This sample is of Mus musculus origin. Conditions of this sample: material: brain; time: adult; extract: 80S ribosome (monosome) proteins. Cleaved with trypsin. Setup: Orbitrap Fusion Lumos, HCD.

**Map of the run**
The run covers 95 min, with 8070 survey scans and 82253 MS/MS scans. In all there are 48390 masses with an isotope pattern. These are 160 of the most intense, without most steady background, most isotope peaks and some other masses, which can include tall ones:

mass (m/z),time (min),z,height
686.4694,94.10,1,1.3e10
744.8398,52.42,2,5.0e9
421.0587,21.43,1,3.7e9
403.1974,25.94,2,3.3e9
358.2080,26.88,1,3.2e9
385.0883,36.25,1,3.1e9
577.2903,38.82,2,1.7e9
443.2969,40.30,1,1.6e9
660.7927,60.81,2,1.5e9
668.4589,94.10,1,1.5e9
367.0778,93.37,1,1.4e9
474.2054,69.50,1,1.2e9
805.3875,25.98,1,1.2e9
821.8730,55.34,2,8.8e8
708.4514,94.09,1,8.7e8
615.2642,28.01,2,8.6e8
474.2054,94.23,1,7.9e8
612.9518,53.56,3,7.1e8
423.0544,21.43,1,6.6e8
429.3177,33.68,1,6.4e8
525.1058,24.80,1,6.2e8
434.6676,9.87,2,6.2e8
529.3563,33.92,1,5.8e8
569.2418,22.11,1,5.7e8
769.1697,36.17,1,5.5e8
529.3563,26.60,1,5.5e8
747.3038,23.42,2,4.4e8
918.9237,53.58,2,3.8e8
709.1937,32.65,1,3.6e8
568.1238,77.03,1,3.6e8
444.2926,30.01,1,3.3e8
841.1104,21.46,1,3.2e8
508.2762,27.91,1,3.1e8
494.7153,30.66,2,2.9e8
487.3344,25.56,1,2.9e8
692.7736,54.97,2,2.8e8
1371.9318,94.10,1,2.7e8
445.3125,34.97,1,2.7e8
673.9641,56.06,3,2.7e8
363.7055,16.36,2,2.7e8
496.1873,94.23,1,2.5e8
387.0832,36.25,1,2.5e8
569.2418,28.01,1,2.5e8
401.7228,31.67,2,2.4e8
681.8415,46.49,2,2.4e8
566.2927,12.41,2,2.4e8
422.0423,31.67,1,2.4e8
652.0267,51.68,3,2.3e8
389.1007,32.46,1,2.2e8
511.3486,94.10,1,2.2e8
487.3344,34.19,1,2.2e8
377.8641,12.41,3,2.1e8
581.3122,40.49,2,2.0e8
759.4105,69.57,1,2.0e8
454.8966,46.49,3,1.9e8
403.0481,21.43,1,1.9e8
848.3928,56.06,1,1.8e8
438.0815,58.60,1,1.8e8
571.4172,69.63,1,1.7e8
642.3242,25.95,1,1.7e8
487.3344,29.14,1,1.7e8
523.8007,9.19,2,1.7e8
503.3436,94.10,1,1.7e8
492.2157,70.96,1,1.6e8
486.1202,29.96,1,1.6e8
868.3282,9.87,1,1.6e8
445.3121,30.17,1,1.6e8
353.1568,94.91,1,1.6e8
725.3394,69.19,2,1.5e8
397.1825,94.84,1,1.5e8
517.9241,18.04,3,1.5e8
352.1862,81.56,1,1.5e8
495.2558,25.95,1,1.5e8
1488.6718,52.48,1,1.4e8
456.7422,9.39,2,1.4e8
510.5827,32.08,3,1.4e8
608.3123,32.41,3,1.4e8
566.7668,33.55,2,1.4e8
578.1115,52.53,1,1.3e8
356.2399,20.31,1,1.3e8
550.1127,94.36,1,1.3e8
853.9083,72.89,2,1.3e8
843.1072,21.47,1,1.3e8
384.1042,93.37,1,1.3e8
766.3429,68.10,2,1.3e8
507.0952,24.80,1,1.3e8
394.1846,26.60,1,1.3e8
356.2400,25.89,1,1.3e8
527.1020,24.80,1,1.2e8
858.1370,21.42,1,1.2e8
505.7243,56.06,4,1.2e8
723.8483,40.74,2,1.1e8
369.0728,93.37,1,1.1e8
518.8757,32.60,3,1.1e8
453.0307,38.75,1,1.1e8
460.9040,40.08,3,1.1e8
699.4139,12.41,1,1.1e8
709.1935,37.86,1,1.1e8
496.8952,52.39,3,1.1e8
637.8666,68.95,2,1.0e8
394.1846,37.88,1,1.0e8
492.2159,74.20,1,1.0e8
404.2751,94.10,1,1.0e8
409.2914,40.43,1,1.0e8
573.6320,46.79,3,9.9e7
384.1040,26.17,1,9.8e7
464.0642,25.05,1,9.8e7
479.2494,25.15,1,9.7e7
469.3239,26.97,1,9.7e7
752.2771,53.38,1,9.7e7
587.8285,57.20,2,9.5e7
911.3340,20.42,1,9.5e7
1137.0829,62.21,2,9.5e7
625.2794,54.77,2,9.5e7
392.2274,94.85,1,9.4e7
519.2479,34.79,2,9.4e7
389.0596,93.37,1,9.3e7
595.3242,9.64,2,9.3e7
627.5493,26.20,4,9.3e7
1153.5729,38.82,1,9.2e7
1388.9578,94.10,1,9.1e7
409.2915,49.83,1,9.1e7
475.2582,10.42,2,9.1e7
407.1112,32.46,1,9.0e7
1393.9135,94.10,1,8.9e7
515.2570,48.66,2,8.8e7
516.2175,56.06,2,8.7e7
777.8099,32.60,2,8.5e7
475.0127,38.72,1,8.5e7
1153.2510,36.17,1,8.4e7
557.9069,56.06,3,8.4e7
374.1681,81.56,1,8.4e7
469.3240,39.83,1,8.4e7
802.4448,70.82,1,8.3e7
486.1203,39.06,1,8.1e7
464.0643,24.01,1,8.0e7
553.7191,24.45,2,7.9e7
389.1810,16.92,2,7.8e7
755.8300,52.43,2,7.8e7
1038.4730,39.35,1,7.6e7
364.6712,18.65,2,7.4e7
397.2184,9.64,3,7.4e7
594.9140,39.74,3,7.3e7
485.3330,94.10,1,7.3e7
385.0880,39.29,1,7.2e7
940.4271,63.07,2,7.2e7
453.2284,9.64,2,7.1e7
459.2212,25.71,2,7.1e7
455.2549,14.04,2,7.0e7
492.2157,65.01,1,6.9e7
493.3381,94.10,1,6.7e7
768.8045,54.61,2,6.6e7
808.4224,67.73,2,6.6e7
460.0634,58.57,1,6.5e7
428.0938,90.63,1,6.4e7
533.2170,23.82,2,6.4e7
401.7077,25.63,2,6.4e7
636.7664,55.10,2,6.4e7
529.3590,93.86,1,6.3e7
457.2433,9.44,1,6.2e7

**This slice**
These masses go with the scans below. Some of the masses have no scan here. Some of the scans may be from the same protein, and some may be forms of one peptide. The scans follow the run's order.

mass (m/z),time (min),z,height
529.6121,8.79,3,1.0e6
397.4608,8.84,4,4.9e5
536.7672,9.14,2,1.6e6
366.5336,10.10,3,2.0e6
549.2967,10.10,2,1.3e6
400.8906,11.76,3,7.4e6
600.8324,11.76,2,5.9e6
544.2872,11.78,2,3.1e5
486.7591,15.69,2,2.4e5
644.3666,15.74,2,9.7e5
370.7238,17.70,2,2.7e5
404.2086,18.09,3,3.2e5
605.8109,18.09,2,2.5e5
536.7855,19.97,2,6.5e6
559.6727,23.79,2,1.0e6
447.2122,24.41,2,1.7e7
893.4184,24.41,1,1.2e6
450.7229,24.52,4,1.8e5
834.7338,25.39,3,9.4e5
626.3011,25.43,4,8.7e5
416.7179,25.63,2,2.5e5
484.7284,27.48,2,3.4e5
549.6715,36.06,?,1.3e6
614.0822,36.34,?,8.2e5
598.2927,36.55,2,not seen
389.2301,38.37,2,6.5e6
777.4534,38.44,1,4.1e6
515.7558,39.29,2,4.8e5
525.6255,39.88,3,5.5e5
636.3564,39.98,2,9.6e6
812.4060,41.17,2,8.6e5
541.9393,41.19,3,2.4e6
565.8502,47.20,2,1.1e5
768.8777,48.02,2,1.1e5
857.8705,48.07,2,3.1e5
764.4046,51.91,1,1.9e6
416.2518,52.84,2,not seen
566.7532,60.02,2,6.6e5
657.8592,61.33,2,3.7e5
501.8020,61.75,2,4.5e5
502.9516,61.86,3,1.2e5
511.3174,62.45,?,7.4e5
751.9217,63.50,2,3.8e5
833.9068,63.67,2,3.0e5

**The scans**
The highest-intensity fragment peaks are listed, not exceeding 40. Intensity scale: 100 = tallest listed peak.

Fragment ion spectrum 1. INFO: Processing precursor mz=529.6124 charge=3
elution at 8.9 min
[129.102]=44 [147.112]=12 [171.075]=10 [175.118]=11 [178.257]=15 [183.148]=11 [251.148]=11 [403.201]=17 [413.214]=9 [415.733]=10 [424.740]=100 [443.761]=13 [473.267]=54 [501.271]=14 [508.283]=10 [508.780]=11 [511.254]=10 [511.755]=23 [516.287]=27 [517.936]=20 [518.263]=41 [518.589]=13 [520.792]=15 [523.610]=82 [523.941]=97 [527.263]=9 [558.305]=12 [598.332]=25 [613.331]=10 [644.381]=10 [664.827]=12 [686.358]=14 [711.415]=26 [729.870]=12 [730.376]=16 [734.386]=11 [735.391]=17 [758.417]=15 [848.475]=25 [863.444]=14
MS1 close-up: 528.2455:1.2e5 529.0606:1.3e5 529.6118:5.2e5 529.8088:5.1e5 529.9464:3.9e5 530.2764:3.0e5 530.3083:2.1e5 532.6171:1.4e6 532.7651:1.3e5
Proposed peptides: {"QSEQVEKNKINNR": "firm, 99%"}
Peak assignments:
175.118  y1
403.201  y3
443.761  y7(2+)
508.283  y8(2+)
508.780  y8(2+) iso1
516.287  y4
523.610  precursor-18(3+)
523.941  precursor-17(3+)
527.263  b9-18(2+)
613.331  y10-17(2+)
644.381  y5
686.358  y11(2+)
729.870  y12(2+)
730.376  y12(2+) iso1
758.417  y6

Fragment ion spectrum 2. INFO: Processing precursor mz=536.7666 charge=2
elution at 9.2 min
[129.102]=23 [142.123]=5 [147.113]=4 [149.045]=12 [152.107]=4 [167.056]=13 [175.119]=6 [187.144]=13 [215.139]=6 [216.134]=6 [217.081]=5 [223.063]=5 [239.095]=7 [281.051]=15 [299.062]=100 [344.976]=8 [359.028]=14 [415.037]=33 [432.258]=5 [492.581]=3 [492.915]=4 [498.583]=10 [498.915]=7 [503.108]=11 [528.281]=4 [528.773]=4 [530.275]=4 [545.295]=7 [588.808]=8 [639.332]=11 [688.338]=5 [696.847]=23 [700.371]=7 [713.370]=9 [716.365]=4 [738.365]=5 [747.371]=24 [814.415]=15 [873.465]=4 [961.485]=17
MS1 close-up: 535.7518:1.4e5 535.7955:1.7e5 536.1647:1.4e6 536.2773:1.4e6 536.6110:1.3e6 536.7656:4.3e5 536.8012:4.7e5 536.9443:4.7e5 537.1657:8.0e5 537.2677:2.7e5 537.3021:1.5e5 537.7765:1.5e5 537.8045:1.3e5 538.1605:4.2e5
Proposed peptides: {"(-17.03)-QSEQVEKNK": "good, 90%"}
Peak assignments:
129.102  y1-18
147.113  y1
961.485  y8

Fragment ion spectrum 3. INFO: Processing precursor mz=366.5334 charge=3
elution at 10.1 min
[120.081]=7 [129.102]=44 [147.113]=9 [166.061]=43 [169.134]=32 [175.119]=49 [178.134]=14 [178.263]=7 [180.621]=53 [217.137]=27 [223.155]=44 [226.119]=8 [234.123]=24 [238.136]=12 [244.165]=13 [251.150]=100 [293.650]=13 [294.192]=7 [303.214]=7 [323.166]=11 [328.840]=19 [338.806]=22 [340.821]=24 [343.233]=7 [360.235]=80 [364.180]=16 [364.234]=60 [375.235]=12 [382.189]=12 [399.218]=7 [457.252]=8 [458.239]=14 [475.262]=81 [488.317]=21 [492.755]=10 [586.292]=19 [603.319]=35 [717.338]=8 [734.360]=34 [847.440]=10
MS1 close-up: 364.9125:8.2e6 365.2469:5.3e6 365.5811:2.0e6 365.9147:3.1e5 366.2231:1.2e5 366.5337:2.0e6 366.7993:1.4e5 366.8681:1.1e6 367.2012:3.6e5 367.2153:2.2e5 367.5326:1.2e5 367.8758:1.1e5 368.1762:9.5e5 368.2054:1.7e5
Proposed peptides: {"IHLMQN(+0.98)GKR": "firm, 99%"}
Peak assignments:
175.119  y1
180.621  y3(2+)
223.155  a2
238.136  y4(2+)
251.150  b2
293.650  y5-17(2+)
303.214  y2
328.840  y8(3+)
360.235  y3
364.234  b3
382.189  HLM internal
457.252  y4-18
458.239  y4-17
475.262  y4
492.755  y8(2+)
586.292  y5-17
603.319  y5
717.338  y6-17
734.360  y6
847.440  y7

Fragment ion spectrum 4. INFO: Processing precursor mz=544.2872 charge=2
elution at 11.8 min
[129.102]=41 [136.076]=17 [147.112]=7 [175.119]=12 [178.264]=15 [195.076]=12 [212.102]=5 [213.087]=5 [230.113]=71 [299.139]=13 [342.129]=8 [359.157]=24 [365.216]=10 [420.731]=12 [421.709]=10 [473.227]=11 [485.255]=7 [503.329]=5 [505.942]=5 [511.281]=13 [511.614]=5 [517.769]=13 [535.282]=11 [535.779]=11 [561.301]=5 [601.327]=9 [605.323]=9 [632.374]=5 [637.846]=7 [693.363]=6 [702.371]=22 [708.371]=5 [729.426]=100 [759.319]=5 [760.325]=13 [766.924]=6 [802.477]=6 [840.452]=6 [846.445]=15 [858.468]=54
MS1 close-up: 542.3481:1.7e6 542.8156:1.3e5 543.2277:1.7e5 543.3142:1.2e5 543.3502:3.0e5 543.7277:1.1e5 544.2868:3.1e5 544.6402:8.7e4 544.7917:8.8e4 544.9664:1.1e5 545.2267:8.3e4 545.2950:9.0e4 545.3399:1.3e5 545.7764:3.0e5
Proposed peptides: {"TQEPESIRK": "good, 90%"}
Peak assignments:
129.102  y1-18
147.112  y1
212.102  b2-18
213.087  b2-17
230.113  b2
342.129  b3-17
359.157  b3
365.216  y6(2+)
420.731  y7-18(2+)
485.255  y8-17(2+)
503.329  y4
535.282  precursor-18(2+)
535.779  precursor-17(2+)
632.374  y5
729.426  y6
840.452  y7-18
858.468  y7

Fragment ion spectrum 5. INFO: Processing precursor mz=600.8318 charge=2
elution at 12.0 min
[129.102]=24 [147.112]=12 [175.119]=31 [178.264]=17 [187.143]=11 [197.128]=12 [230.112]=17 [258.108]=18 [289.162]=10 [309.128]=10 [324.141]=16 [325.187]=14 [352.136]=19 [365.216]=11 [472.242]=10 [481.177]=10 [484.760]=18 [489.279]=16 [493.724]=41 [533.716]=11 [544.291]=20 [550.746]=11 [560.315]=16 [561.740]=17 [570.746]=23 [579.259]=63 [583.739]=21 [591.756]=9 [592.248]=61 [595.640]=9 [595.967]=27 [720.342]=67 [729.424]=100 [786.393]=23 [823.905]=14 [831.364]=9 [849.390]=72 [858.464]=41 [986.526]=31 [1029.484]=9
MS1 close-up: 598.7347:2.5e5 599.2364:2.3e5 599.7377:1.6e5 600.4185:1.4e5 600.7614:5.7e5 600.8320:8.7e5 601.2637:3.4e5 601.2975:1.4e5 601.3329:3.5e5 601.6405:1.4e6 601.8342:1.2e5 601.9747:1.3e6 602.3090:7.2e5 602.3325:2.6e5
Against scan 4, this peptide measures about 113.09 Da heavier. Recurring here: scan 4's y1, y6, y6(2+) and y7. Moved by the same mass: scan 4's b3 to 472.242 (b4 here).
Proposed peptides: {"LTQEPESIRK": "firm, 99%"}
Peak assignments:
129.102  y1-18
147.112  y1
187.143  a2
197.128  b2-18
325.187  b3-18
365.216  y6(2+)
472.242  b4
484.760  y8-18(2+)
544.291  y9(2+)
729.424  y6
858.464  y7
986.526  y8

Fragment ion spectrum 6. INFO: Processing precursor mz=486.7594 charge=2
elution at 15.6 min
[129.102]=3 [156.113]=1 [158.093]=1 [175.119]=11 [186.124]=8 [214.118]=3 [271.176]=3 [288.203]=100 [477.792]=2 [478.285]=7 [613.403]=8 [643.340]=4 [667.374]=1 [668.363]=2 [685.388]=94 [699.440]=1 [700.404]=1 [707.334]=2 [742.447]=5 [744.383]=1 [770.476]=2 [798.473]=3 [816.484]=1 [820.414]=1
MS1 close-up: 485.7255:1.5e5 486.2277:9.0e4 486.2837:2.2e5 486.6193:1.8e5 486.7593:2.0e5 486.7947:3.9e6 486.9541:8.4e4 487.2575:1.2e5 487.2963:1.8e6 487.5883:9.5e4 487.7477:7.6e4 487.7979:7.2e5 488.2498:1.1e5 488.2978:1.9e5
Proposed peptides: {"(+43.01)-GKTPEEIR": "fair, 80%"}
Peak assignments:
158.093  y1-17
175.119  y1
214.118  b4(2+)
271.176  y2-17
288.203  y2
643.340  y5
744.383  y6

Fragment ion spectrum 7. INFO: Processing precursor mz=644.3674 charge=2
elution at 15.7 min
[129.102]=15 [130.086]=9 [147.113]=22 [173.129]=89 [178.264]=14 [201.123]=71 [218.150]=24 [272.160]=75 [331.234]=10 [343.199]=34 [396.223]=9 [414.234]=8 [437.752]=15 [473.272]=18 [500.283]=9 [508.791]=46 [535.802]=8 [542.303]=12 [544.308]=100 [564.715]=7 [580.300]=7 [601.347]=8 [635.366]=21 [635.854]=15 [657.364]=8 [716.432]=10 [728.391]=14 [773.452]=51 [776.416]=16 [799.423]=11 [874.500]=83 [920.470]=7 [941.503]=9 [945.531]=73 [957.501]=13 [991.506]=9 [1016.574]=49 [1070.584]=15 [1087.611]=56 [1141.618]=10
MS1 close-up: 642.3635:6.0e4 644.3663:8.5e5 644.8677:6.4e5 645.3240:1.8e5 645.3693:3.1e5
Proposed peptides: {"SLAAATGKQELAK": "firm, 99%"}
Peak assignments:
129.102  y1-18
130.086  y1-17
147.113  y1
173.129  a2
201.123  b2
218.150  y2
272.160  b3
331.234  y3
343.199  b4
396.223  b5-18
414.234  b5
437.752  y8(2+)
473.272  y9(2+)
508.791  y10(2+)
544.308  y11(2+)
635.366  precursor-18(2+)
635.854  precursor-17(2+)
716.432  y6
773.452  y7
874.500  y8
945.531  y9
957.501  b10
1016.574  y10
1070.584  b11
1087.611  y11
1141.618  b12

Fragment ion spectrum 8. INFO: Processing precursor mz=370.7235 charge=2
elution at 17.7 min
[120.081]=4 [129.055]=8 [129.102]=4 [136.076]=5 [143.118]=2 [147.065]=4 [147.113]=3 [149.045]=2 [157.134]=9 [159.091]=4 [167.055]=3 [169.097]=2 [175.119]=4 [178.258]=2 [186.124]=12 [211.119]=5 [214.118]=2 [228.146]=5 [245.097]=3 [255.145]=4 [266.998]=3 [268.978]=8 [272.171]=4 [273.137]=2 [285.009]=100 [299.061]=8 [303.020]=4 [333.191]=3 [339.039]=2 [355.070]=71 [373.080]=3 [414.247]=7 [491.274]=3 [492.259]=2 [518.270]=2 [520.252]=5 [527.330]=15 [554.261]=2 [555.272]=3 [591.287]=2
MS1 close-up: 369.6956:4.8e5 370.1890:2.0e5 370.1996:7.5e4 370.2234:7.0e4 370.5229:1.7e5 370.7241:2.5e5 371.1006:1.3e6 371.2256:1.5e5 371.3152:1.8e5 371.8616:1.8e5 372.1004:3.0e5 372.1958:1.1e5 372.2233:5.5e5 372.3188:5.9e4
Proposed peptides: {"NVLAAPR": "good, 90%"}
Peak assignments:
175.119  y1
186.124  a2
214.118  b2
255.145  y2-17
272.171  y2
414.247  y4
527.330  y5

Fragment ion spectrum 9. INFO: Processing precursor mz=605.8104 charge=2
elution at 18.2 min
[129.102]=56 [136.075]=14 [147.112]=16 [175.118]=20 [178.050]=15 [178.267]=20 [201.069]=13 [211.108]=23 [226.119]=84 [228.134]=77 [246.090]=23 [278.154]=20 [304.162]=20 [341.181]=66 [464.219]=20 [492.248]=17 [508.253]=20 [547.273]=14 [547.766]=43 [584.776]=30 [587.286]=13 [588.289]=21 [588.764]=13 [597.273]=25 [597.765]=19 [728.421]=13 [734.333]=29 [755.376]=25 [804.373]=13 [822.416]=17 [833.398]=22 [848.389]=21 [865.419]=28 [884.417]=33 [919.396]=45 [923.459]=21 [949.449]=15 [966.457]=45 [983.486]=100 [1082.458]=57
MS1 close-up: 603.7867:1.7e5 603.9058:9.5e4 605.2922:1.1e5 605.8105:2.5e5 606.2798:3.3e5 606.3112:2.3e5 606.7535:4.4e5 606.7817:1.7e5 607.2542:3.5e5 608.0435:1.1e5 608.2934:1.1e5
Proposed peptides: {"VQVEYKGEMK": "firm, 99%"}
Peak assignments:
129.102  y1-18
136.075  imm. Y
147.112  y1
211.108  b2-17
228.134  b2
278.154  y2
464.219  y4
492.248  y8(2+)
547.273  y9-18(2+)
547.766  y9-17(2+)
755.376  y6
884.417  y7
966.457  y8-17
983.486  y8

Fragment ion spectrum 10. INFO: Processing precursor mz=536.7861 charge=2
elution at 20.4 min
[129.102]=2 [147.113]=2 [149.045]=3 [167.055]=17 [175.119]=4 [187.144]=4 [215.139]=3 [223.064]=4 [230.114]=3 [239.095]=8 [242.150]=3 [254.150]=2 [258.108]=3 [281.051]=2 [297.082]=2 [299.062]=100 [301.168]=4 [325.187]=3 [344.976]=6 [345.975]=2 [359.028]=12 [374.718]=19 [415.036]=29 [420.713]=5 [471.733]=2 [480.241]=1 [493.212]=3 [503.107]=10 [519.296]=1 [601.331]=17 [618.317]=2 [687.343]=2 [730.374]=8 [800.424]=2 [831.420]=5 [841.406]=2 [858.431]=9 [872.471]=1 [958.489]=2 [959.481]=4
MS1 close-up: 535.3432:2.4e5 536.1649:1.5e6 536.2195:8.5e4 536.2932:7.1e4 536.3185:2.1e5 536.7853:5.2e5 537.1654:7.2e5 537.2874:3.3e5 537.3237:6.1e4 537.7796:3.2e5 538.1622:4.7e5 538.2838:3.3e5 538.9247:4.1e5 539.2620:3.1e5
Relative to scan 5, the neutral mass is about 128.09 Da lighter. Shifted by that mass, divided by the ion's charge: scan 5's y6 to 601.331 (y5 here), y6(2+) to 301.168 (y5(2+) here), y7 to 730.374 (y6 here), y8 to 858.431 (y7 here), y9(2+) to 480.241 (y8(2+) here).
Proposed peptides: {"LTQEPESIR": "firm, 99%"}
Peak assignments:
175.119  y1
187.144  a2
215.139  b2
301.168  y5(2+)
325.187  b3-18
420.713  y7-18(2+)
471.733  y8-17(2+)
480.241  y8(2+)
601.331  y5
730.374  y6
841.406  y7-17
858.431  y7
959.481  y8

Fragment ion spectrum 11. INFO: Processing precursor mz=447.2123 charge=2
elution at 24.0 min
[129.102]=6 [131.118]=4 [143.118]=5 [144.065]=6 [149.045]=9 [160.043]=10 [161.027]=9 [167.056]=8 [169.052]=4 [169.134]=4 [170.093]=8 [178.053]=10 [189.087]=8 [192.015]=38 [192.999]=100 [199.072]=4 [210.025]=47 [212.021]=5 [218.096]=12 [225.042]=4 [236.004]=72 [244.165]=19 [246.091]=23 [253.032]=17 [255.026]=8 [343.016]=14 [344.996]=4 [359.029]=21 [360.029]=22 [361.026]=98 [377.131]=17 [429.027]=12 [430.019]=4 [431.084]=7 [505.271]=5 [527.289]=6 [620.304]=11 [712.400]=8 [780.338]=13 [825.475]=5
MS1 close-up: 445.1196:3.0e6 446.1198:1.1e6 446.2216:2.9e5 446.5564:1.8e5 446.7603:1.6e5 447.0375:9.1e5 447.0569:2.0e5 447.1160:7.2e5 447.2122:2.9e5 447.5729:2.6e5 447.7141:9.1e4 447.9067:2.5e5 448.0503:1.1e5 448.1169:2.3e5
Proposed peptides: {"LC(+57.02)DFNPK": "good, 90%"}
Peak assignments:
129.102  y1-18
244.165  y2
505.271  y4
620.304  y5
780.338  y6

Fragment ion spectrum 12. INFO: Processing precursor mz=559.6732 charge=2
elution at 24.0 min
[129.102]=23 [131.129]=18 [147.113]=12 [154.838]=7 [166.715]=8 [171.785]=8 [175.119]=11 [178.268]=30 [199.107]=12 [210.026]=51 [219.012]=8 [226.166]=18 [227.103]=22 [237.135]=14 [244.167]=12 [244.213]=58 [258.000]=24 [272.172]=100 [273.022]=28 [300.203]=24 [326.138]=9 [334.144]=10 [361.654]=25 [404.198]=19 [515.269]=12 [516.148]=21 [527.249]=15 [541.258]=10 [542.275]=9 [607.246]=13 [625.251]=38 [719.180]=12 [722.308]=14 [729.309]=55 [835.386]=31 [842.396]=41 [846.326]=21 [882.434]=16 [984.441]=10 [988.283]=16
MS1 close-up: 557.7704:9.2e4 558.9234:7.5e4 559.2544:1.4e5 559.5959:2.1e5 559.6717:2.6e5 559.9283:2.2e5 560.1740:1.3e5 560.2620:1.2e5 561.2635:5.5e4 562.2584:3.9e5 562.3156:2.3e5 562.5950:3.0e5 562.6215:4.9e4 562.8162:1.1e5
Proposed peptides: no peptide assigned

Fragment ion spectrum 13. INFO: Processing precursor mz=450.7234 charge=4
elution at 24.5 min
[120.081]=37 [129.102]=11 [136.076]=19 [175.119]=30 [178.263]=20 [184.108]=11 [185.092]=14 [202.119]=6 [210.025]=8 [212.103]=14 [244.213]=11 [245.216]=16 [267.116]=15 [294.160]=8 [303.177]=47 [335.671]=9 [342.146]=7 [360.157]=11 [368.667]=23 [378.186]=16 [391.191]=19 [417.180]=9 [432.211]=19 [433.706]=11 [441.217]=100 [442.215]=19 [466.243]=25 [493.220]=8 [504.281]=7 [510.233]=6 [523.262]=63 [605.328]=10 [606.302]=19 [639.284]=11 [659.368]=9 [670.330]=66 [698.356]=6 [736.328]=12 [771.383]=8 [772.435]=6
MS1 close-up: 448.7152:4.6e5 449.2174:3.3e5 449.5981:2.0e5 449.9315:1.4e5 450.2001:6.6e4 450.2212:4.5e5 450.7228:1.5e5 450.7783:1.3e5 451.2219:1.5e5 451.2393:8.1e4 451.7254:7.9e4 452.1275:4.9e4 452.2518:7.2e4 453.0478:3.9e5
Proposed peptides: {"YYFEGIKQTFGYGAR": "good, 90%"}
Peak assignments:
120.081  imm. F
136.076  imm. Y
175.119  y1
303.177  y3
335.671  y6(2+)
441.217  y8-18(2+)
466.243  y4
523.262  y5
670.330  y6
771.383  y7

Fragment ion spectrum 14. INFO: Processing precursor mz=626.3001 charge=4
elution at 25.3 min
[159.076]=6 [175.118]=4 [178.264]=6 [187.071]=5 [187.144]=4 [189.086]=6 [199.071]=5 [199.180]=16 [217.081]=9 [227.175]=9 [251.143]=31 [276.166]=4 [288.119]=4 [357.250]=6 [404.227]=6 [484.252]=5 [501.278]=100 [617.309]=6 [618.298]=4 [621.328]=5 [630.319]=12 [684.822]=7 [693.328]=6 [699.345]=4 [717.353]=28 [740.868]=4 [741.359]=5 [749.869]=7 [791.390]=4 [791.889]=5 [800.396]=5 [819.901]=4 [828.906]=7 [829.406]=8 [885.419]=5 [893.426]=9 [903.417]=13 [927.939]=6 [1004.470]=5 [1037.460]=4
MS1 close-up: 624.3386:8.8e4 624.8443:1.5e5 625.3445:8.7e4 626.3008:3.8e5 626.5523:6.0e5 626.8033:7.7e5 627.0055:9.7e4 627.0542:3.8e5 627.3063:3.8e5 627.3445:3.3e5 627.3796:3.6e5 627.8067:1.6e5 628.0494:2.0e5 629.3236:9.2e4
Proposed peptides: {"IISSHGC(+57.02)KVDNSSLTGESEPQTR": "firm, 99%"}
Peak assignments:
159.076  TG internal
175.118  y1
187.071  GE internal
189.086  ES-28 internal
199.071  ES-18 internal
199.180  a2
217.081  ES internal
227.175  b2
251.143  y4(2+)
276.166  y2
288.119  TGE internal
404.227  y3
484.252  y4-17
501.278  y4
630.319  y5
684.822  b13-17(2+)
693.328  b13(2+)
699.345  y6-18
717.353  y6
740.868  b14-18(2+)
741.359  b14-17(2+)
749.869  b14(2+)
791.390  b15-18(2+)
791.889  b15-18(2+) iso1
800.396  b15(2+)
819.901  b16-18(2+)
828.906  b16(2+)
829.406  b16(2+) iso1
893.426  b17(2+)
903.417  y8
927.939  b18-18(2+)
1004.470  y9

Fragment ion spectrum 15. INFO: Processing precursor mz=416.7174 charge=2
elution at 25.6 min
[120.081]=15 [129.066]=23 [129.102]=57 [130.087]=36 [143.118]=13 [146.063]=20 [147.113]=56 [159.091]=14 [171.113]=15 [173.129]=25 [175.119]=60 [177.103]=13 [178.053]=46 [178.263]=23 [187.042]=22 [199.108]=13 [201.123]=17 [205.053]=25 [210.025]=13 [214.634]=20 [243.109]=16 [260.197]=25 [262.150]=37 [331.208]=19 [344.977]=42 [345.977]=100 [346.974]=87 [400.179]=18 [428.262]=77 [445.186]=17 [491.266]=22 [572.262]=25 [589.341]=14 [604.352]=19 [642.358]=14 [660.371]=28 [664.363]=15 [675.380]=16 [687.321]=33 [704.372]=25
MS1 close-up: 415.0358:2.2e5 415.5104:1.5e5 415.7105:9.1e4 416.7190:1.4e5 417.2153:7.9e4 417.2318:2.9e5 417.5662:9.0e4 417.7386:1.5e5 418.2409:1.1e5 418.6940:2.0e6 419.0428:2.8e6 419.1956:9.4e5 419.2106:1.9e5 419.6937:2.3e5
Proposed peptides: {"QNAGVTSR": "fair, 75%"}
Peak assignments:
175.119  y1
243.109  b2
262.150  y2
704.372  y7

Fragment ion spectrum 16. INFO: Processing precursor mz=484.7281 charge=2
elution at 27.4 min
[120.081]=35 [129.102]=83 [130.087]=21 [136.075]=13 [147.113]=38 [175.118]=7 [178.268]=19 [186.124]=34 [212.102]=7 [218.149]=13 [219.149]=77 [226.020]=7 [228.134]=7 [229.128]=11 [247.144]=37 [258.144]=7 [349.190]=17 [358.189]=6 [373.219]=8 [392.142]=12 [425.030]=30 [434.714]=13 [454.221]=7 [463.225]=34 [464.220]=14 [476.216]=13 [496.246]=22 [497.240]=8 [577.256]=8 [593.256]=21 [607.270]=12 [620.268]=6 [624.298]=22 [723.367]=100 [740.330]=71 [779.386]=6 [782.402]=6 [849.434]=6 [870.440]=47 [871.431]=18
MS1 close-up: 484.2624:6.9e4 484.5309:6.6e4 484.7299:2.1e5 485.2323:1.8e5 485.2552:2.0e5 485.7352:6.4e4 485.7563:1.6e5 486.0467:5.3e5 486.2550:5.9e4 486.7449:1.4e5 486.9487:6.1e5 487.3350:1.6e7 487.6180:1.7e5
Proposed peptides: {"(+43.01)-GKFEDMAK": "good, 85%"}
Peak assignments:
120.081  imm. F
129.102  y1-18
130.087  y1-17
147.113  y1
212.102  b2-17
218.149  y2
229.128  b2
349.190  y3
358.189  b3-18
392.142  FED internal
434.714  y7(2+)
464.220  y4
476.216  precursor-17(2+)
593.256  y5
620.268  b5
740.330  y6

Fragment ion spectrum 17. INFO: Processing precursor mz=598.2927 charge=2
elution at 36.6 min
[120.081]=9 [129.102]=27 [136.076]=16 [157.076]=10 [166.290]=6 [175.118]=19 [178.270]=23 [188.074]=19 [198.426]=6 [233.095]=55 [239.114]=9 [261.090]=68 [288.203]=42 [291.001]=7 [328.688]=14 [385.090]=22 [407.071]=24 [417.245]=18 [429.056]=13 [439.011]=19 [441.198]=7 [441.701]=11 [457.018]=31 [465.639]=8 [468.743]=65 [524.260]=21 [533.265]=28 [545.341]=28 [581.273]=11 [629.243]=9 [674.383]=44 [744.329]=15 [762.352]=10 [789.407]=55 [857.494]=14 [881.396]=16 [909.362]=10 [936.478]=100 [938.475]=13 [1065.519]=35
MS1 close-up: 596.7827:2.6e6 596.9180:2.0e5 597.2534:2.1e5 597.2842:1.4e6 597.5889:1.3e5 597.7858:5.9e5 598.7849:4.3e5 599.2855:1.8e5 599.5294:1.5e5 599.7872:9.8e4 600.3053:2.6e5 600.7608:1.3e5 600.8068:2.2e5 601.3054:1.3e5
Proposed peptides: {"MEFNEKELR": "firm, 99%"}
Peak assignments:
120.081  imm. F
175.118  y1
233.095  a2
261.090  b2
288.203  y2
328.688  y5-18(2+)
417.245  y3
524.260  y8-17(2+)
545.341  y4
674.383  y5

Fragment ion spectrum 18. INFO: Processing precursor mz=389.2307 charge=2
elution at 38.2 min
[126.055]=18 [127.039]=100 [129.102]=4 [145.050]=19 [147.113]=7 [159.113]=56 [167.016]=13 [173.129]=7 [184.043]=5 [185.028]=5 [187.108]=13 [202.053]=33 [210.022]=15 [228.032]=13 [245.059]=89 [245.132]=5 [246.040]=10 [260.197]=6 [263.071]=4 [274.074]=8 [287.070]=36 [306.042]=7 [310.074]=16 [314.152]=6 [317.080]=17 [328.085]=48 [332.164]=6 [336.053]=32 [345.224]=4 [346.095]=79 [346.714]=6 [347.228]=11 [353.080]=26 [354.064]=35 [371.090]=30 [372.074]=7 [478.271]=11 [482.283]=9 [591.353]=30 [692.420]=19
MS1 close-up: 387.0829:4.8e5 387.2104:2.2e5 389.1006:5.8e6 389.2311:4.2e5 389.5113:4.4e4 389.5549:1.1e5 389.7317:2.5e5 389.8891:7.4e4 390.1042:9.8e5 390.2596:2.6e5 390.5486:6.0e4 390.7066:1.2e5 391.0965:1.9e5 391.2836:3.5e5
Proposed peptides: {"SVLMSLK": "firm, 99%"}
Peak assignments:
129.102  y1-18
147.113  y1
159.113  a2
187.108  b2
260.197  y2
347.228  y3
478.271  y4
591.353  y5

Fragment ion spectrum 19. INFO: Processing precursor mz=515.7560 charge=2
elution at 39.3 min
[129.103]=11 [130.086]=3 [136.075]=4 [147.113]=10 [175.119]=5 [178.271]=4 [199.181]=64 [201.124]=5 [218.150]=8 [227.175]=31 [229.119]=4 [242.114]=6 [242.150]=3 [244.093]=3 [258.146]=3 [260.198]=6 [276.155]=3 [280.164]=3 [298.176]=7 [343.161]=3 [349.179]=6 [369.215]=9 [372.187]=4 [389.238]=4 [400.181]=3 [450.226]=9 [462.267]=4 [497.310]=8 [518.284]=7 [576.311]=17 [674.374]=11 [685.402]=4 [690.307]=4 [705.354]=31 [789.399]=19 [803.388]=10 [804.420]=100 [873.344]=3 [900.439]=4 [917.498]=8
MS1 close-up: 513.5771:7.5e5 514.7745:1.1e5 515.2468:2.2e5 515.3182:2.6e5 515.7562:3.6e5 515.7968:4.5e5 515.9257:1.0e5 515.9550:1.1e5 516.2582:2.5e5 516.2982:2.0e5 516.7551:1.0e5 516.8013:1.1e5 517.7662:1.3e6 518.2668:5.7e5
Proposed peptides: {"(+42.01)-AQDGVELEK": "firm, 99%"}
Peak assignments:
129.103  y1-18
130.086  y1-17
147.113  y1
242.114  b2
258.146  y2-18
276.155  y2
389.238  y3
450.226  y8-18(2+)
518.284  y4
674.374  y6
789.399  y7
900.439  y8-17
Further peaks fit a co-eluting peptide: LIVENLSSR, 2+, precursor 515.80. Ions: y1 175.119, b2 227.175, y4 462.267, y5 576.311, y6 705.354, y7 804.420

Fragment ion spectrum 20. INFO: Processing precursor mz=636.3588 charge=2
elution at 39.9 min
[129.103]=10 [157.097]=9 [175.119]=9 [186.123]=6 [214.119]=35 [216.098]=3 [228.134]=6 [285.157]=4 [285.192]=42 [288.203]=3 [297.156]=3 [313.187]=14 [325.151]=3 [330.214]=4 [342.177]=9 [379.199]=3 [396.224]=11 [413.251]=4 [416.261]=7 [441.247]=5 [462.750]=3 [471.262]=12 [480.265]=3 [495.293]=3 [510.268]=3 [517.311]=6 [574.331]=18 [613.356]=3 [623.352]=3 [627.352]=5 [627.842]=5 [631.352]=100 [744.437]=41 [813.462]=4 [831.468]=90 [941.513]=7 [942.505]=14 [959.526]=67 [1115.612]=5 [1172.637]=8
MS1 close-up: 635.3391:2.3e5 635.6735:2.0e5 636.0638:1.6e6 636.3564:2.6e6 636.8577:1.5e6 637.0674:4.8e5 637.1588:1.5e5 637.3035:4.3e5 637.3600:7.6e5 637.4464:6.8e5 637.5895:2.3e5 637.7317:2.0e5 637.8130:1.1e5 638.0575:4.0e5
Proposed peptides: {"VGGVQSLGGTGALR": "firm, 99%"}
Peak assignments:
129.103  a2
157.097  b2
175.119  y1
186.123  a3
214.119  b3
216.098  QS internal
228.134  VQ internal
285.157  GVQ internal
285.192  a4
288.203  y2
313.187  b4
342.177  GGVQ internal
413.251  a5
416.261  y4
441.247  b5
471.262  y10-18(2+)
480.265  y10(2+)
510.268  b6-18
517.311  y5
574.331  y6
623.352  b7-18
627.352  precursor-18(2+)
627.842  precursor-17(2+)
631.352  y7
744.437  y8
813.462  y9-18
831.468  y9
941.513  y10-18
942.505  y10-17
959.526  y10
1115.612  y12
1172.637  y13

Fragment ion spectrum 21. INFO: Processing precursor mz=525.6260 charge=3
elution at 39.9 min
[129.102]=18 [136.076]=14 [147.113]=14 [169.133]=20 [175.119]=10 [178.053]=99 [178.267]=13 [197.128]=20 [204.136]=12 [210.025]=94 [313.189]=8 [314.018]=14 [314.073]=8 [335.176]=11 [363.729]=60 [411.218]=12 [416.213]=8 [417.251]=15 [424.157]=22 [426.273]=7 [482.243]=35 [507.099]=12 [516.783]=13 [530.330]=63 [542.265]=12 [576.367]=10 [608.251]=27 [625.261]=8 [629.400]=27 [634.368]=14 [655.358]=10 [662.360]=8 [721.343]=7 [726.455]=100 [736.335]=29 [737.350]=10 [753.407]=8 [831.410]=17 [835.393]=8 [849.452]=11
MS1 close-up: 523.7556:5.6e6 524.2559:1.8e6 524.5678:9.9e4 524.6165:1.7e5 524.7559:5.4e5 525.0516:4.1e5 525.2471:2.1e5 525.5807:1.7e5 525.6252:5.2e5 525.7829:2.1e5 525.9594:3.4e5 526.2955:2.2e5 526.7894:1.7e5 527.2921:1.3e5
Proposed peptides: {"(+43.01)-DQHPSKIPVIIER": "fair, 70%"}
Peak assignments:
169.133  PV-28 internal
175.119  y1
197.128  PV internal
313.189  PSK internal
363.729  y6(2+)
416.213  b7-18(2+)
417.251  y3
424.157  b3
426.273  PSKI internal
530.330  y4
576.367  y10(2+)
608.251  b5
629.400  y5
726.455  y6
736.335  b6
831.410  b7-18

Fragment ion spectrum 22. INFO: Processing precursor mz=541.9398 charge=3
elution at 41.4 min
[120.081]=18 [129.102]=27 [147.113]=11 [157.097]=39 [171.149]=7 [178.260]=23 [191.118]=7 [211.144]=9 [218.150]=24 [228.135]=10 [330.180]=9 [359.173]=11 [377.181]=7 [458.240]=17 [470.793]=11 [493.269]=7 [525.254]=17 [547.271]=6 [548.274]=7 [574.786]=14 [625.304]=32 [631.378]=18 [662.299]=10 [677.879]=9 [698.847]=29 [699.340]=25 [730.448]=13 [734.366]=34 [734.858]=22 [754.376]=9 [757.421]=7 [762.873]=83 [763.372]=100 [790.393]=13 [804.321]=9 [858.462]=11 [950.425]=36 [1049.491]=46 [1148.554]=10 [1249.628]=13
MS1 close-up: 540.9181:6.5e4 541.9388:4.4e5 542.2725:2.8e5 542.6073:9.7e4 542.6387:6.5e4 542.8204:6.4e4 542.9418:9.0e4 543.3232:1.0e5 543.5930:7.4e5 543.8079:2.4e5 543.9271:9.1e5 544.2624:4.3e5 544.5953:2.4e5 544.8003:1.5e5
Proposed peptides: {"VGAFTVVC(+57.02)KDAEEAK": "firm, 99%"}
Peak assignments:
120.081  imm. F
129.102  a2
147.113  y1
157.097  b2
218.150  y2
228.135  b3
359.173  VVC(+57.02) internal
377.181  GAFT internal
458.240  b5-18
525.254  y9(2+)
547.271  y5
574.786  b11(2+)
625.304  y11(2+)
662.299  y6
698.847  y12(2+)
734.366  y13(2+)
762.873  y14(2+)
763.372  y14(2+) iso1
790.393  y7
950.425  y8
1049.491  y9
1148.554  y10
1249.628  y11

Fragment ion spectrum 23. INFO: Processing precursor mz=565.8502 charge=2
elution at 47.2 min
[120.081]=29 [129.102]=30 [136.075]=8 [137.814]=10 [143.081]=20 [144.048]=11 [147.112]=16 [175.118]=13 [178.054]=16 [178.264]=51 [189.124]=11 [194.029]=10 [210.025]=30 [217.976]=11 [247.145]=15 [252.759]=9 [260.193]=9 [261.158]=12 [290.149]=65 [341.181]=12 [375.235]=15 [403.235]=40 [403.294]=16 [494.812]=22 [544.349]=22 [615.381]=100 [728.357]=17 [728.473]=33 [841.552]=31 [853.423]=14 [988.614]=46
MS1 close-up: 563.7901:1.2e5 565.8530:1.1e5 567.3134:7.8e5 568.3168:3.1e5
Proposed peptides: {"(+43.01)-VFLLPDKKK": "good, 85%"}
Peak assignments:
120.081  imm. F
129.102  y1-18
143.081  b1
147.112  y1
261.158  FL internal
290.149  b2
341.181  PDK internal
375.235  a3
403.235  b3
494.812  y8(2+)
615.381  y5
841.552  y7
988.614  y8

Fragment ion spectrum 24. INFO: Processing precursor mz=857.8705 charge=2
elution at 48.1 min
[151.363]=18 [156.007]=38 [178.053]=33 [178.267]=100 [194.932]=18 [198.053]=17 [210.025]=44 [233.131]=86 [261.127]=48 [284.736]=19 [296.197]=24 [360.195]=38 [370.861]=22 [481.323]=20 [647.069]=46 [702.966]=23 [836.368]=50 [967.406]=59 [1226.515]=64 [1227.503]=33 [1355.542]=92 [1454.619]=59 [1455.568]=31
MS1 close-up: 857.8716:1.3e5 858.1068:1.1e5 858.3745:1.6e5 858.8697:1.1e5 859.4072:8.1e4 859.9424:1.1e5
Proposed peptides: {"M(+15.99)IVEC(+57.02)VMNNATC(+57.02)TR": "good, 90%"}
Peak assignments:
233.131  a2
261.127  b2
296.197  b3-64
360.195  b3
836.368  y7
967.406  y8
1226.515  y10
1355.542  y11
1454.619  y12

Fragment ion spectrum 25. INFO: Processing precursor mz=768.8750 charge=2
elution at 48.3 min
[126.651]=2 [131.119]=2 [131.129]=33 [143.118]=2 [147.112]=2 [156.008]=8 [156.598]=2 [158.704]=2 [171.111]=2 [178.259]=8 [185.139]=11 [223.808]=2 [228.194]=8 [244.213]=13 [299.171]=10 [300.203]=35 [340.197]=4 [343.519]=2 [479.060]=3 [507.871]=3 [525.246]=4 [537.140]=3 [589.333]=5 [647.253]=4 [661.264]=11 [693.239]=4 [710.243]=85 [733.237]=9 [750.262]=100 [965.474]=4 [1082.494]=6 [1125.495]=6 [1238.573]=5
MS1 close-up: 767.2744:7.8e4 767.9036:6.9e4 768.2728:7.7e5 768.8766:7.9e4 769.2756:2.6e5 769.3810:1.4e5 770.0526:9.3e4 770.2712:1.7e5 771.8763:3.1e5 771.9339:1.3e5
Proposed peptides: {"VAQLC(+57.02)DFNPK(+43.01)SSK": "speculative, 35%"}
Peak assignments:
143.118  a2
147.112  y1
171.111  b2
299.171  b3
589.333  y5
965.474  y8
1125.495  y9
1238.573  y10

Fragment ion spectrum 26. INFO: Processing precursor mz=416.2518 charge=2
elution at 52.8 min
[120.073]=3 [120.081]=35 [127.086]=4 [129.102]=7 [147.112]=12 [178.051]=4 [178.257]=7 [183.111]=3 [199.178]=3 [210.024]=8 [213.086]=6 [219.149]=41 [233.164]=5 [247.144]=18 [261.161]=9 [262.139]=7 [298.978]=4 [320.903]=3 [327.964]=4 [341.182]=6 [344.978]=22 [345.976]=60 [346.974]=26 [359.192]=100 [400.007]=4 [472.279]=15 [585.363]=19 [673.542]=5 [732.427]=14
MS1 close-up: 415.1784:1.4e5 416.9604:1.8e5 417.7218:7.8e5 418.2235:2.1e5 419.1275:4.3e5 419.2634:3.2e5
Proposed peptides: {"VFLLPDK": "firm, 99%"}
Peak assignments:
120.081  imm. F
129.102  y1-18
147.112  y1
213.086  PD internal
219.149  a2
233.164  FL-28 internal
247.144  b2
261.161  FL internal
262.139  y2
341.182  y3-18
359.192  y3
472.279  y4
585.363  y5
732.427  y6

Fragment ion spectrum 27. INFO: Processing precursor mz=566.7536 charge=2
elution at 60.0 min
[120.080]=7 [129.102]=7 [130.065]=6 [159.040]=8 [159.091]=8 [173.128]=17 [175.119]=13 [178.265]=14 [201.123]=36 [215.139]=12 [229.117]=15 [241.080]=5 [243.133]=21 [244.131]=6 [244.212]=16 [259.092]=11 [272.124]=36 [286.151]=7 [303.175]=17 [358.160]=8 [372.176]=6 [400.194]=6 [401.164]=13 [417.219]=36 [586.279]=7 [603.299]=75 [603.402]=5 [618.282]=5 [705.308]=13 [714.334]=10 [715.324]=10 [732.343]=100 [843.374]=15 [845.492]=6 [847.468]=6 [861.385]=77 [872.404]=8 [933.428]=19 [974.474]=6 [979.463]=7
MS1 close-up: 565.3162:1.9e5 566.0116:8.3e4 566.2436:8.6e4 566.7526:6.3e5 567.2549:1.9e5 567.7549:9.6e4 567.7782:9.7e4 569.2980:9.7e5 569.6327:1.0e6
Proposed peptides: {"(+43.01)-DLEEWNQR": "good, 90%"}
Peak assignments:
159.040  b1
159.091  imm. W
175.119  y1
215.139  LE-28 internal
241.080  EE-18 internal
243.133  LE internal
244.131  a2
259.092  EE internal
272.124  b2
286.151  y2-17
303.175  y2
358.160  y5-17(2+)
372.176  LEE internal
400.194  y3-17
401.164  b3
417.219  y3
586.279  y4-17
603.299  y4
714.334  y5-18
715.324  y5-17
732.343  y5
843.374  y6-18
861.385  y6
974.474  y7

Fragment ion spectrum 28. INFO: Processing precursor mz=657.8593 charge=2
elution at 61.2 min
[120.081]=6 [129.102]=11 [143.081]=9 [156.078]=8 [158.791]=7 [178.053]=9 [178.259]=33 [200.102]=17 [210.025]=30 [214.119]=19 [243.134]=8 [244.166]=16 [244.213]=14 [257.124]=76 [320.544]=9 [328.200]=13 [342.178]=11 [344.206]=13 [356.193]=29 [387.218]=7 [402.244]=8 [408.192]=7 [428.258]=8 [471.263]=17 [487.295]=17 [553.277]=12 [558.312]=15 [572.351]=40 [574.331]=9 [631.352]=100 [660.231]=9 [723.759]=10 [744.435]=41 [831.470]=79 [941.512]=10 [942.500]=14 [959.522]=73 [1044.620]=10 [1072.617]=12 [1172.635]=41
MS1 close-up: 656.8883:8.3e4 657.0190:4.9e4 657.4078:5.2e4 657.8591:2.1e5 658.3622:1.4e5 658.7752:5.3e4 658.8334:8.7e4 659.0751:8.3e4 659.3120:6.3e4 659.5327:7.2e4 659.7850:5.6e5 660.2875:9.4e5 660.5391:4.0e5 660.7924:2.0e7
Relative to scan 20, the neutral mass is about 43.00 Da heavier. Recurring here: that scan's y6, y7, y8, y9, y10 and y13. Moved by the same mass: that scan's b2 to 200.102, b3 to 257.124, b4 to 356.193.
Proposed peptides: {"(+43.01)-VGGVQSLGGTGALR": "good, 85%"}
Peak assignments:
143.081  b1
200.102  b2
214.119  GGV internal
257.124  b3
328.200  a4
342.178  GGVQ internal
356.193  b4
471.263  y10-18(2+)
553.277  b6-18
558.312  y12(2+)
574.331  y6
631.352  y7
744.435  y8
831.470  y9
941.512  y10-18
942.500  y10-17
959.522  y10
1172.635  y13

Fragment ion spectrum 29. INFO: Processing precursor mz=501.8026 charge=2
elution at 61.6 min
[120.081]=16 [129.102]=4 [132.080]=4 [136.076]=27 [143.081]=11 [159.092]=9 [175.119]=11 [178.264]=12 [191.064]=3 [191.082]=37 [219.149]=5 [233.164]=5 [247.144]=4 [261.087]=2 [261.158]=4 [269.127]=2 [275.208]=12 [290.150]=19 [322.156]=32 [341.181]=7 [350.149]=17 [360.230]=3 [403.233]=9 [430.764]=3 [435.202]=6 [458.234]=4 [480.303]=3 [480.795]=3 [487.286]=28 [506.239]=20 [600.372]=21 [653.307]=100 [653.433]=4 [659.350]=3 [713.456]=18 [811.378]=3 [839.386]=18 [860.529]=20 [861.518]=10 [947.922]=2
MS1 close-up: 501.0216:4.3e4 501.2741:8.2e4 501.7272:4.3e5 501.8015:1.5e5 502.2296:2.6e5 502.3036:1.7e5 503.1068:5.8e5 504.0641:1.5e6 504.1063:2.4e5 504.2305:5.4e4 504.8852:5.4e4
Relative to scan 23, the neutral mass is about 128.10 Da lighter. The peaks in common include that scan's b1, b2 and b3. Shifted by that mass, divided by the ion's charge: that scan's y5 to 487.286 (y4 here), y7 to 713.456 (y6 here), y8 to 860.529 (y7 here), y8(2+) to 430.764 (y7(2+) here).
Proposed peptides: {"(+43.01)-VFLLPDKK": "good, 85%"}
Peak assignments:
120.081  imm. F
129.102  y1-18
143.081  b1
275.208  y2
290.150  b2
341.181  PDK internal
403.233  b3
430.764  y7(2+)
487.286  y4
600.372  y5
713.456  y6
860.529  y7

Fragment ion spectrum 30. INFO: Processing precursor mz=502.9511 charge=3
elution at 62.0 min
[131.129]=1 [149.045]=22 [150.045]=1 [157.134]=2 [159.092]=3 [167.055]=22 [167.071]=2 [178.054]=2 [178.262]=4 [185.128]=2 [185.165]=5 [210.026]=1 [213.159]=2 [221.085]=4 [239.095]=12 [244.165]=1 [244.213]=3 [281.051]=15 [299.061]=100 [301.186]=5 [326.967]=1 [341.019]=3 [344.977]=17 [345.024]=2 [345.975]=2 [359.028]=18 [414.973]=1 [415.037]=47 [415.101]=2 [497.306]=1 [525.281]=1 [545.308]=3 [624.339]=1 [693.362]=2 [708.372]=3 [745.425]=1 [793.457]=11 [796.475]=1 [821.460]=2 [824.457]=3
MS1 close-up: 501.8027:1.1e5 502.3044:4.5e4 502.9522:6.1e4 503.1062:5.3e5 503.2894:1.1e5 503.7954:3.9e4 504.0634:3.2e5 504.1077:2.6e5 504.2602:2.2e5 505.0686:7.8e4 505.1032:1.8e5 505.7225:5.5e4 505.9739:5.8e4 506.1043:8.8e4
Proposed peptides: {"DRGPVVSLWPVPGK": "good, 90%"}
Peak assignments:
159.092  imm. W
301.186  y3
497.306  y5
525.281  b5
624.339  b6
693.362  b7-18
796.475  y7
824.457  b8

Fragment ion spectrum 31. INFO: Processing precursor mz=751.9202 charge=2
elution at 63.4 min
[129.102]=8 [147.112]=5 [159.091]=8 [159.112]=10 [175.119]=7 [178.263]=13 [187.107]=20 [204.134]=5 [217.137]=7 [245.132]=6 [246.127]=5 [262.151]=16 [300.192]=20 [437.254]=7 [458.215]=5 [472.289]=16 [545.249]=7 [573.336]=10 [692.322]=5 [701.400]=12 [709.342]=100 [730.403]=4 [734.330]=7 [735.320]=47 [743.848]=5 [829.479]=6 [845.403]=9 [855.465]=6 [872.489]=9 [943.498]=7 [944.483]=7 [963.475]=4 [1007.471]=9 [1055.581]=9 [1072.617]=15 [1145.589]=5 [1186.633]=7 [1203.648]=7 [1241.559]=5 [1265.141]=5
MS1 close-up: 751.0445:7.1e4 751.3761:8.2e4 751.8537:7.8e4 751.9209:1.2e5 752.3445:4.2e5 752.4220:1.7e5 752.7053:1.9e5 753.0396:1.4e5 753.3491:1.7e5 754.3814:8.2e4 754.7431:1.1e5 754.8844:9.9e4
Compared with scan 18, the neutral mass is about 725.38 Da heavier. The peaks in common include that scan's b2. Shifted by that mass: that scan's y1 to 872.489 (y7 here), y3 to 1072.617 (y9 here), y4 to 1203.648 (y10 here).
Proposed peptides: {"SVLMSLK(+43.01)QTPLSR": "good, 90%"}
Peak assignments:
159.112  a2
175.119  y1
187.107  b2
262.151  y2
300.192  b3
472.289  y4
573.336  y5
701.400  y6
855.465  y7-17
872.489  y7
1055.581  y9-17
1072.617  y9
1186.633  y10-17
1203.648  y10

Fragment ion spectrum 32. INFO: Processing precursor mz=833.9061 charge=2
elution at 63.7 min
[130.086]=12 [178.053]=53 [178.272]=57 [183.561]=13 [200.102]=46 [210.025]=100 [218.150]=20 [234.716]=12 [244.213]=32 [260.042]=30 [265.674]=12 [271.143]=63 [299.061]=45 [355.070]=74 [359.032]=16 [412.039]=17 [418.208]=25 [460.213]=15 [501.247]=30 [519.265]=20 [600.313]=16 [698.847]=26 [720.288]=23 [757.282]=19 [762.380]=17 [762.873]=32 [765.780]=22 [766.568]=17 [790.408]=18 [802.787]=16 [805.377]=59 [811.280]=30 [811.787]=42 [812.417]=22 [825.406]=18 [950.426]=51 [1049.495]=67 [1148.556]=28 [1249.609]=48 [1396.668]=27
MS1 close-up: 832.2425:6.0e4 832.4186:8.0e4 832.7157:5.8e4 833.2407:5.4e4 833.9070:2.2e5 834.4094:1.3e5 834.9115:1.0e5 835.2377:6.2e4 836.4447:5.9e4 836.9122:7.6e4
Compared with scan 22, the neutral mass is about 43.00 Da heavier. Shared peaks include scan 22's y2, y7, y8, y9, y10, y11, y12(2+) and y14(2+). Shifted by that mass: that scan's b2 to 200.102, b3 to 271.143.
Proposed peptides: {"(+43.01)-VGAFTVVC(+57.02)KDAEEAK": "good, 85%"}
Peak assignments:
130.086  y1-17
200.102  b2
218.150  y2
271.143  b3
418.208  b4
501.247  b5-18
519.265  b5
600.313  b6-18
698.847  y12(2+)
762.873  y14(2+)
790.408  y7
825.406  precursor-17(2+)
950.426  y8
1049.495  y9
1148.556  y10
1249.609  y11
1396.668  y12

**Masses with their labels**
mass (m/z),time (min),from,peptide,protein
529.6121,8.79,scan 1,QSEQVEKNKINNR,Cltb
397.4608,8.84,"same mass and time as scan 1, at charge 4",QSEQVEKNKINNR,Cltb
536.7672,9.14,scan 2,(-17.03)-QSEQVEKNK,Cltb
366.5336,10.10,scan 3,IHLMQN(+0.98)GKR,Syt1 (or a close relative)
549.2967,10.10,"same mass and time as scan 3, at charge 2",IHLMQN(+0.98)GKR,Syt1 (or a close relative)
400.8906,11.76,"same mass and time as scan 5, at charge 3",LTQEPESIRK,Cltb
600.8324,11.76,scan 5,LTQEPESIRK,Cltb
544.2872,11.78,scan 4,TQEPESIRK,Cltb
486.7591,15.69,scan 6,(+43.01)-GKTPEEIR (uncertain),"Skp1, if the peptide is right"
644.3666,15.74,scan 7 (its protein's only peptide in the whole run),SLAAATGKQELAK,Sst (rests on one peptide)
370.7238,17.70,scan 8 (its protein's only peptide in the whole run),NVLAAPR,Polr2m (rests on one peptide)
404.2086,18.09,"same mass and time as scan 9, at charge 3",VQVEYKGEMK,Hspa2
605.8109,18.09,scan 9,VQVEYKGEMK,Hspa2
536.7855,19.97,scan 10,LTQEPESIR,Cltb
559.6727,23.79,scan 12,unknown,-
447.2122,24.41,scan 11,LC(+57.02)DFNPK,Cltb (or a close relative)
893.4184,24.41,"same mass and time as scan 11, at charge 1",LC(+57.02)DFNPK,Cltb (or a close relative)
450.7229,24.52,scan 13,YYFEGIKQTFGYGAR,Ahsa1
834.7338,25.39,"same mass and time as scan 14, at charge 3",IISSHGC(+57.02)KVDNSSLTGESEPQTR,Atp1a2
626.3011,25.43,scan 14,IISSHGC(+57.02)KVDNSSLTGESEPQTR,Atp1a2
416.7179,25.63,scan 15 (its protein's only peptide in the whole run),QNAGVTSR (uncertain),"Ccdc174, if the peptide is right (rests on one peptide)"
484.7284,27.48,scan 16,(+43.01)-GKFEDMAK,Hmgb1
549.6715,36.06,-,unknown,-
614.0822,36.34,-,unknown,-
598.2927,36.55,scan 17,MEFNEKELR,Dnm3
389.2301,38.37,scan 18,SVLMSLK,Cltb
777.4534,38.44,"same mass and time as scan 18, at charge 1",SVLMSLK,Cltb
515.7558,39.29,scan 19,(+42.01)-AQDGVELEK,Shfl
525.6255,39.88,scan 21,(+43.01)-DQHPSKIPVIIER (uncertain),"Map1lc3a, if the peptide is right"
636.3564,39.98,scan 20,VGGVQSLGGTGALR,Got1
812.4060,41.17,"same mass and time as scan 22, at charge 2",VGAFTVVC(+57.02)KDAEEAK,Got2
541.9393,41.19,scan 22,VGAFTVVC(+57.02)KDAEEAK,Got2
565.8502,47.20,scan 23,(+43.01)-VFLLPDKKK,Syt1 (or a close relative)
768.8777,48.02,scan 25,VAQLC(+57.02)DFNPK(+43.01)SSK (only a guess),"Cltb, if the peptide is right"
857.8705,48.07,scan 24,M(+15.99)IVEC(+57.02)VMNNATC(+57.02)TR,Fabp5
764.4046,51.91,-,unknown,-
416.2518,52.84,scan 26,VFLLPDK,Syt1 (or a close relative)
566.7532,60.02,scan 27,(+43.01)-DLEEWNQR,Cltb
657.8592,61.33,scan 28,(+43.01)-VGGVQSLGGTGALR,Got1
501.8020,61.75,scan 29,(+43.01)-VFLLPDKK,Syt1 (or a close relative)
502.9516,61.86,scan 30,DRGPVVSLWPVPGK,Enpp6
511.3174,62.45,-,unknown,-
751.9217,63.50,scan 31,SVLMSLK(+43.01)QTPLSR,Cltb
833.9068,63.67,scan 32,(+43.01)-VGAFTVVC(+57.02)KDAEEAK,Got2

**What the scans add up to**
- Scans 1, 2, 4, 5, 10, 11, 18, 27 and 31: 9 peptides of Clathrin light chain B (Cltb, Q6IRU5). These scans cover residues 96-105, 135-155, 198-204 and 217-229 of its 229 residues. 1 of the peptides could also come from a close relative. Scan 25 may belong here too.
- Scans 3, 23, 26 and 29: 4 peptides of Synaptotagmin-1 (Syt1, P46096). These scans cover residues 183-191 and 314-322 of its 421 residues. Each could also come from a close relative.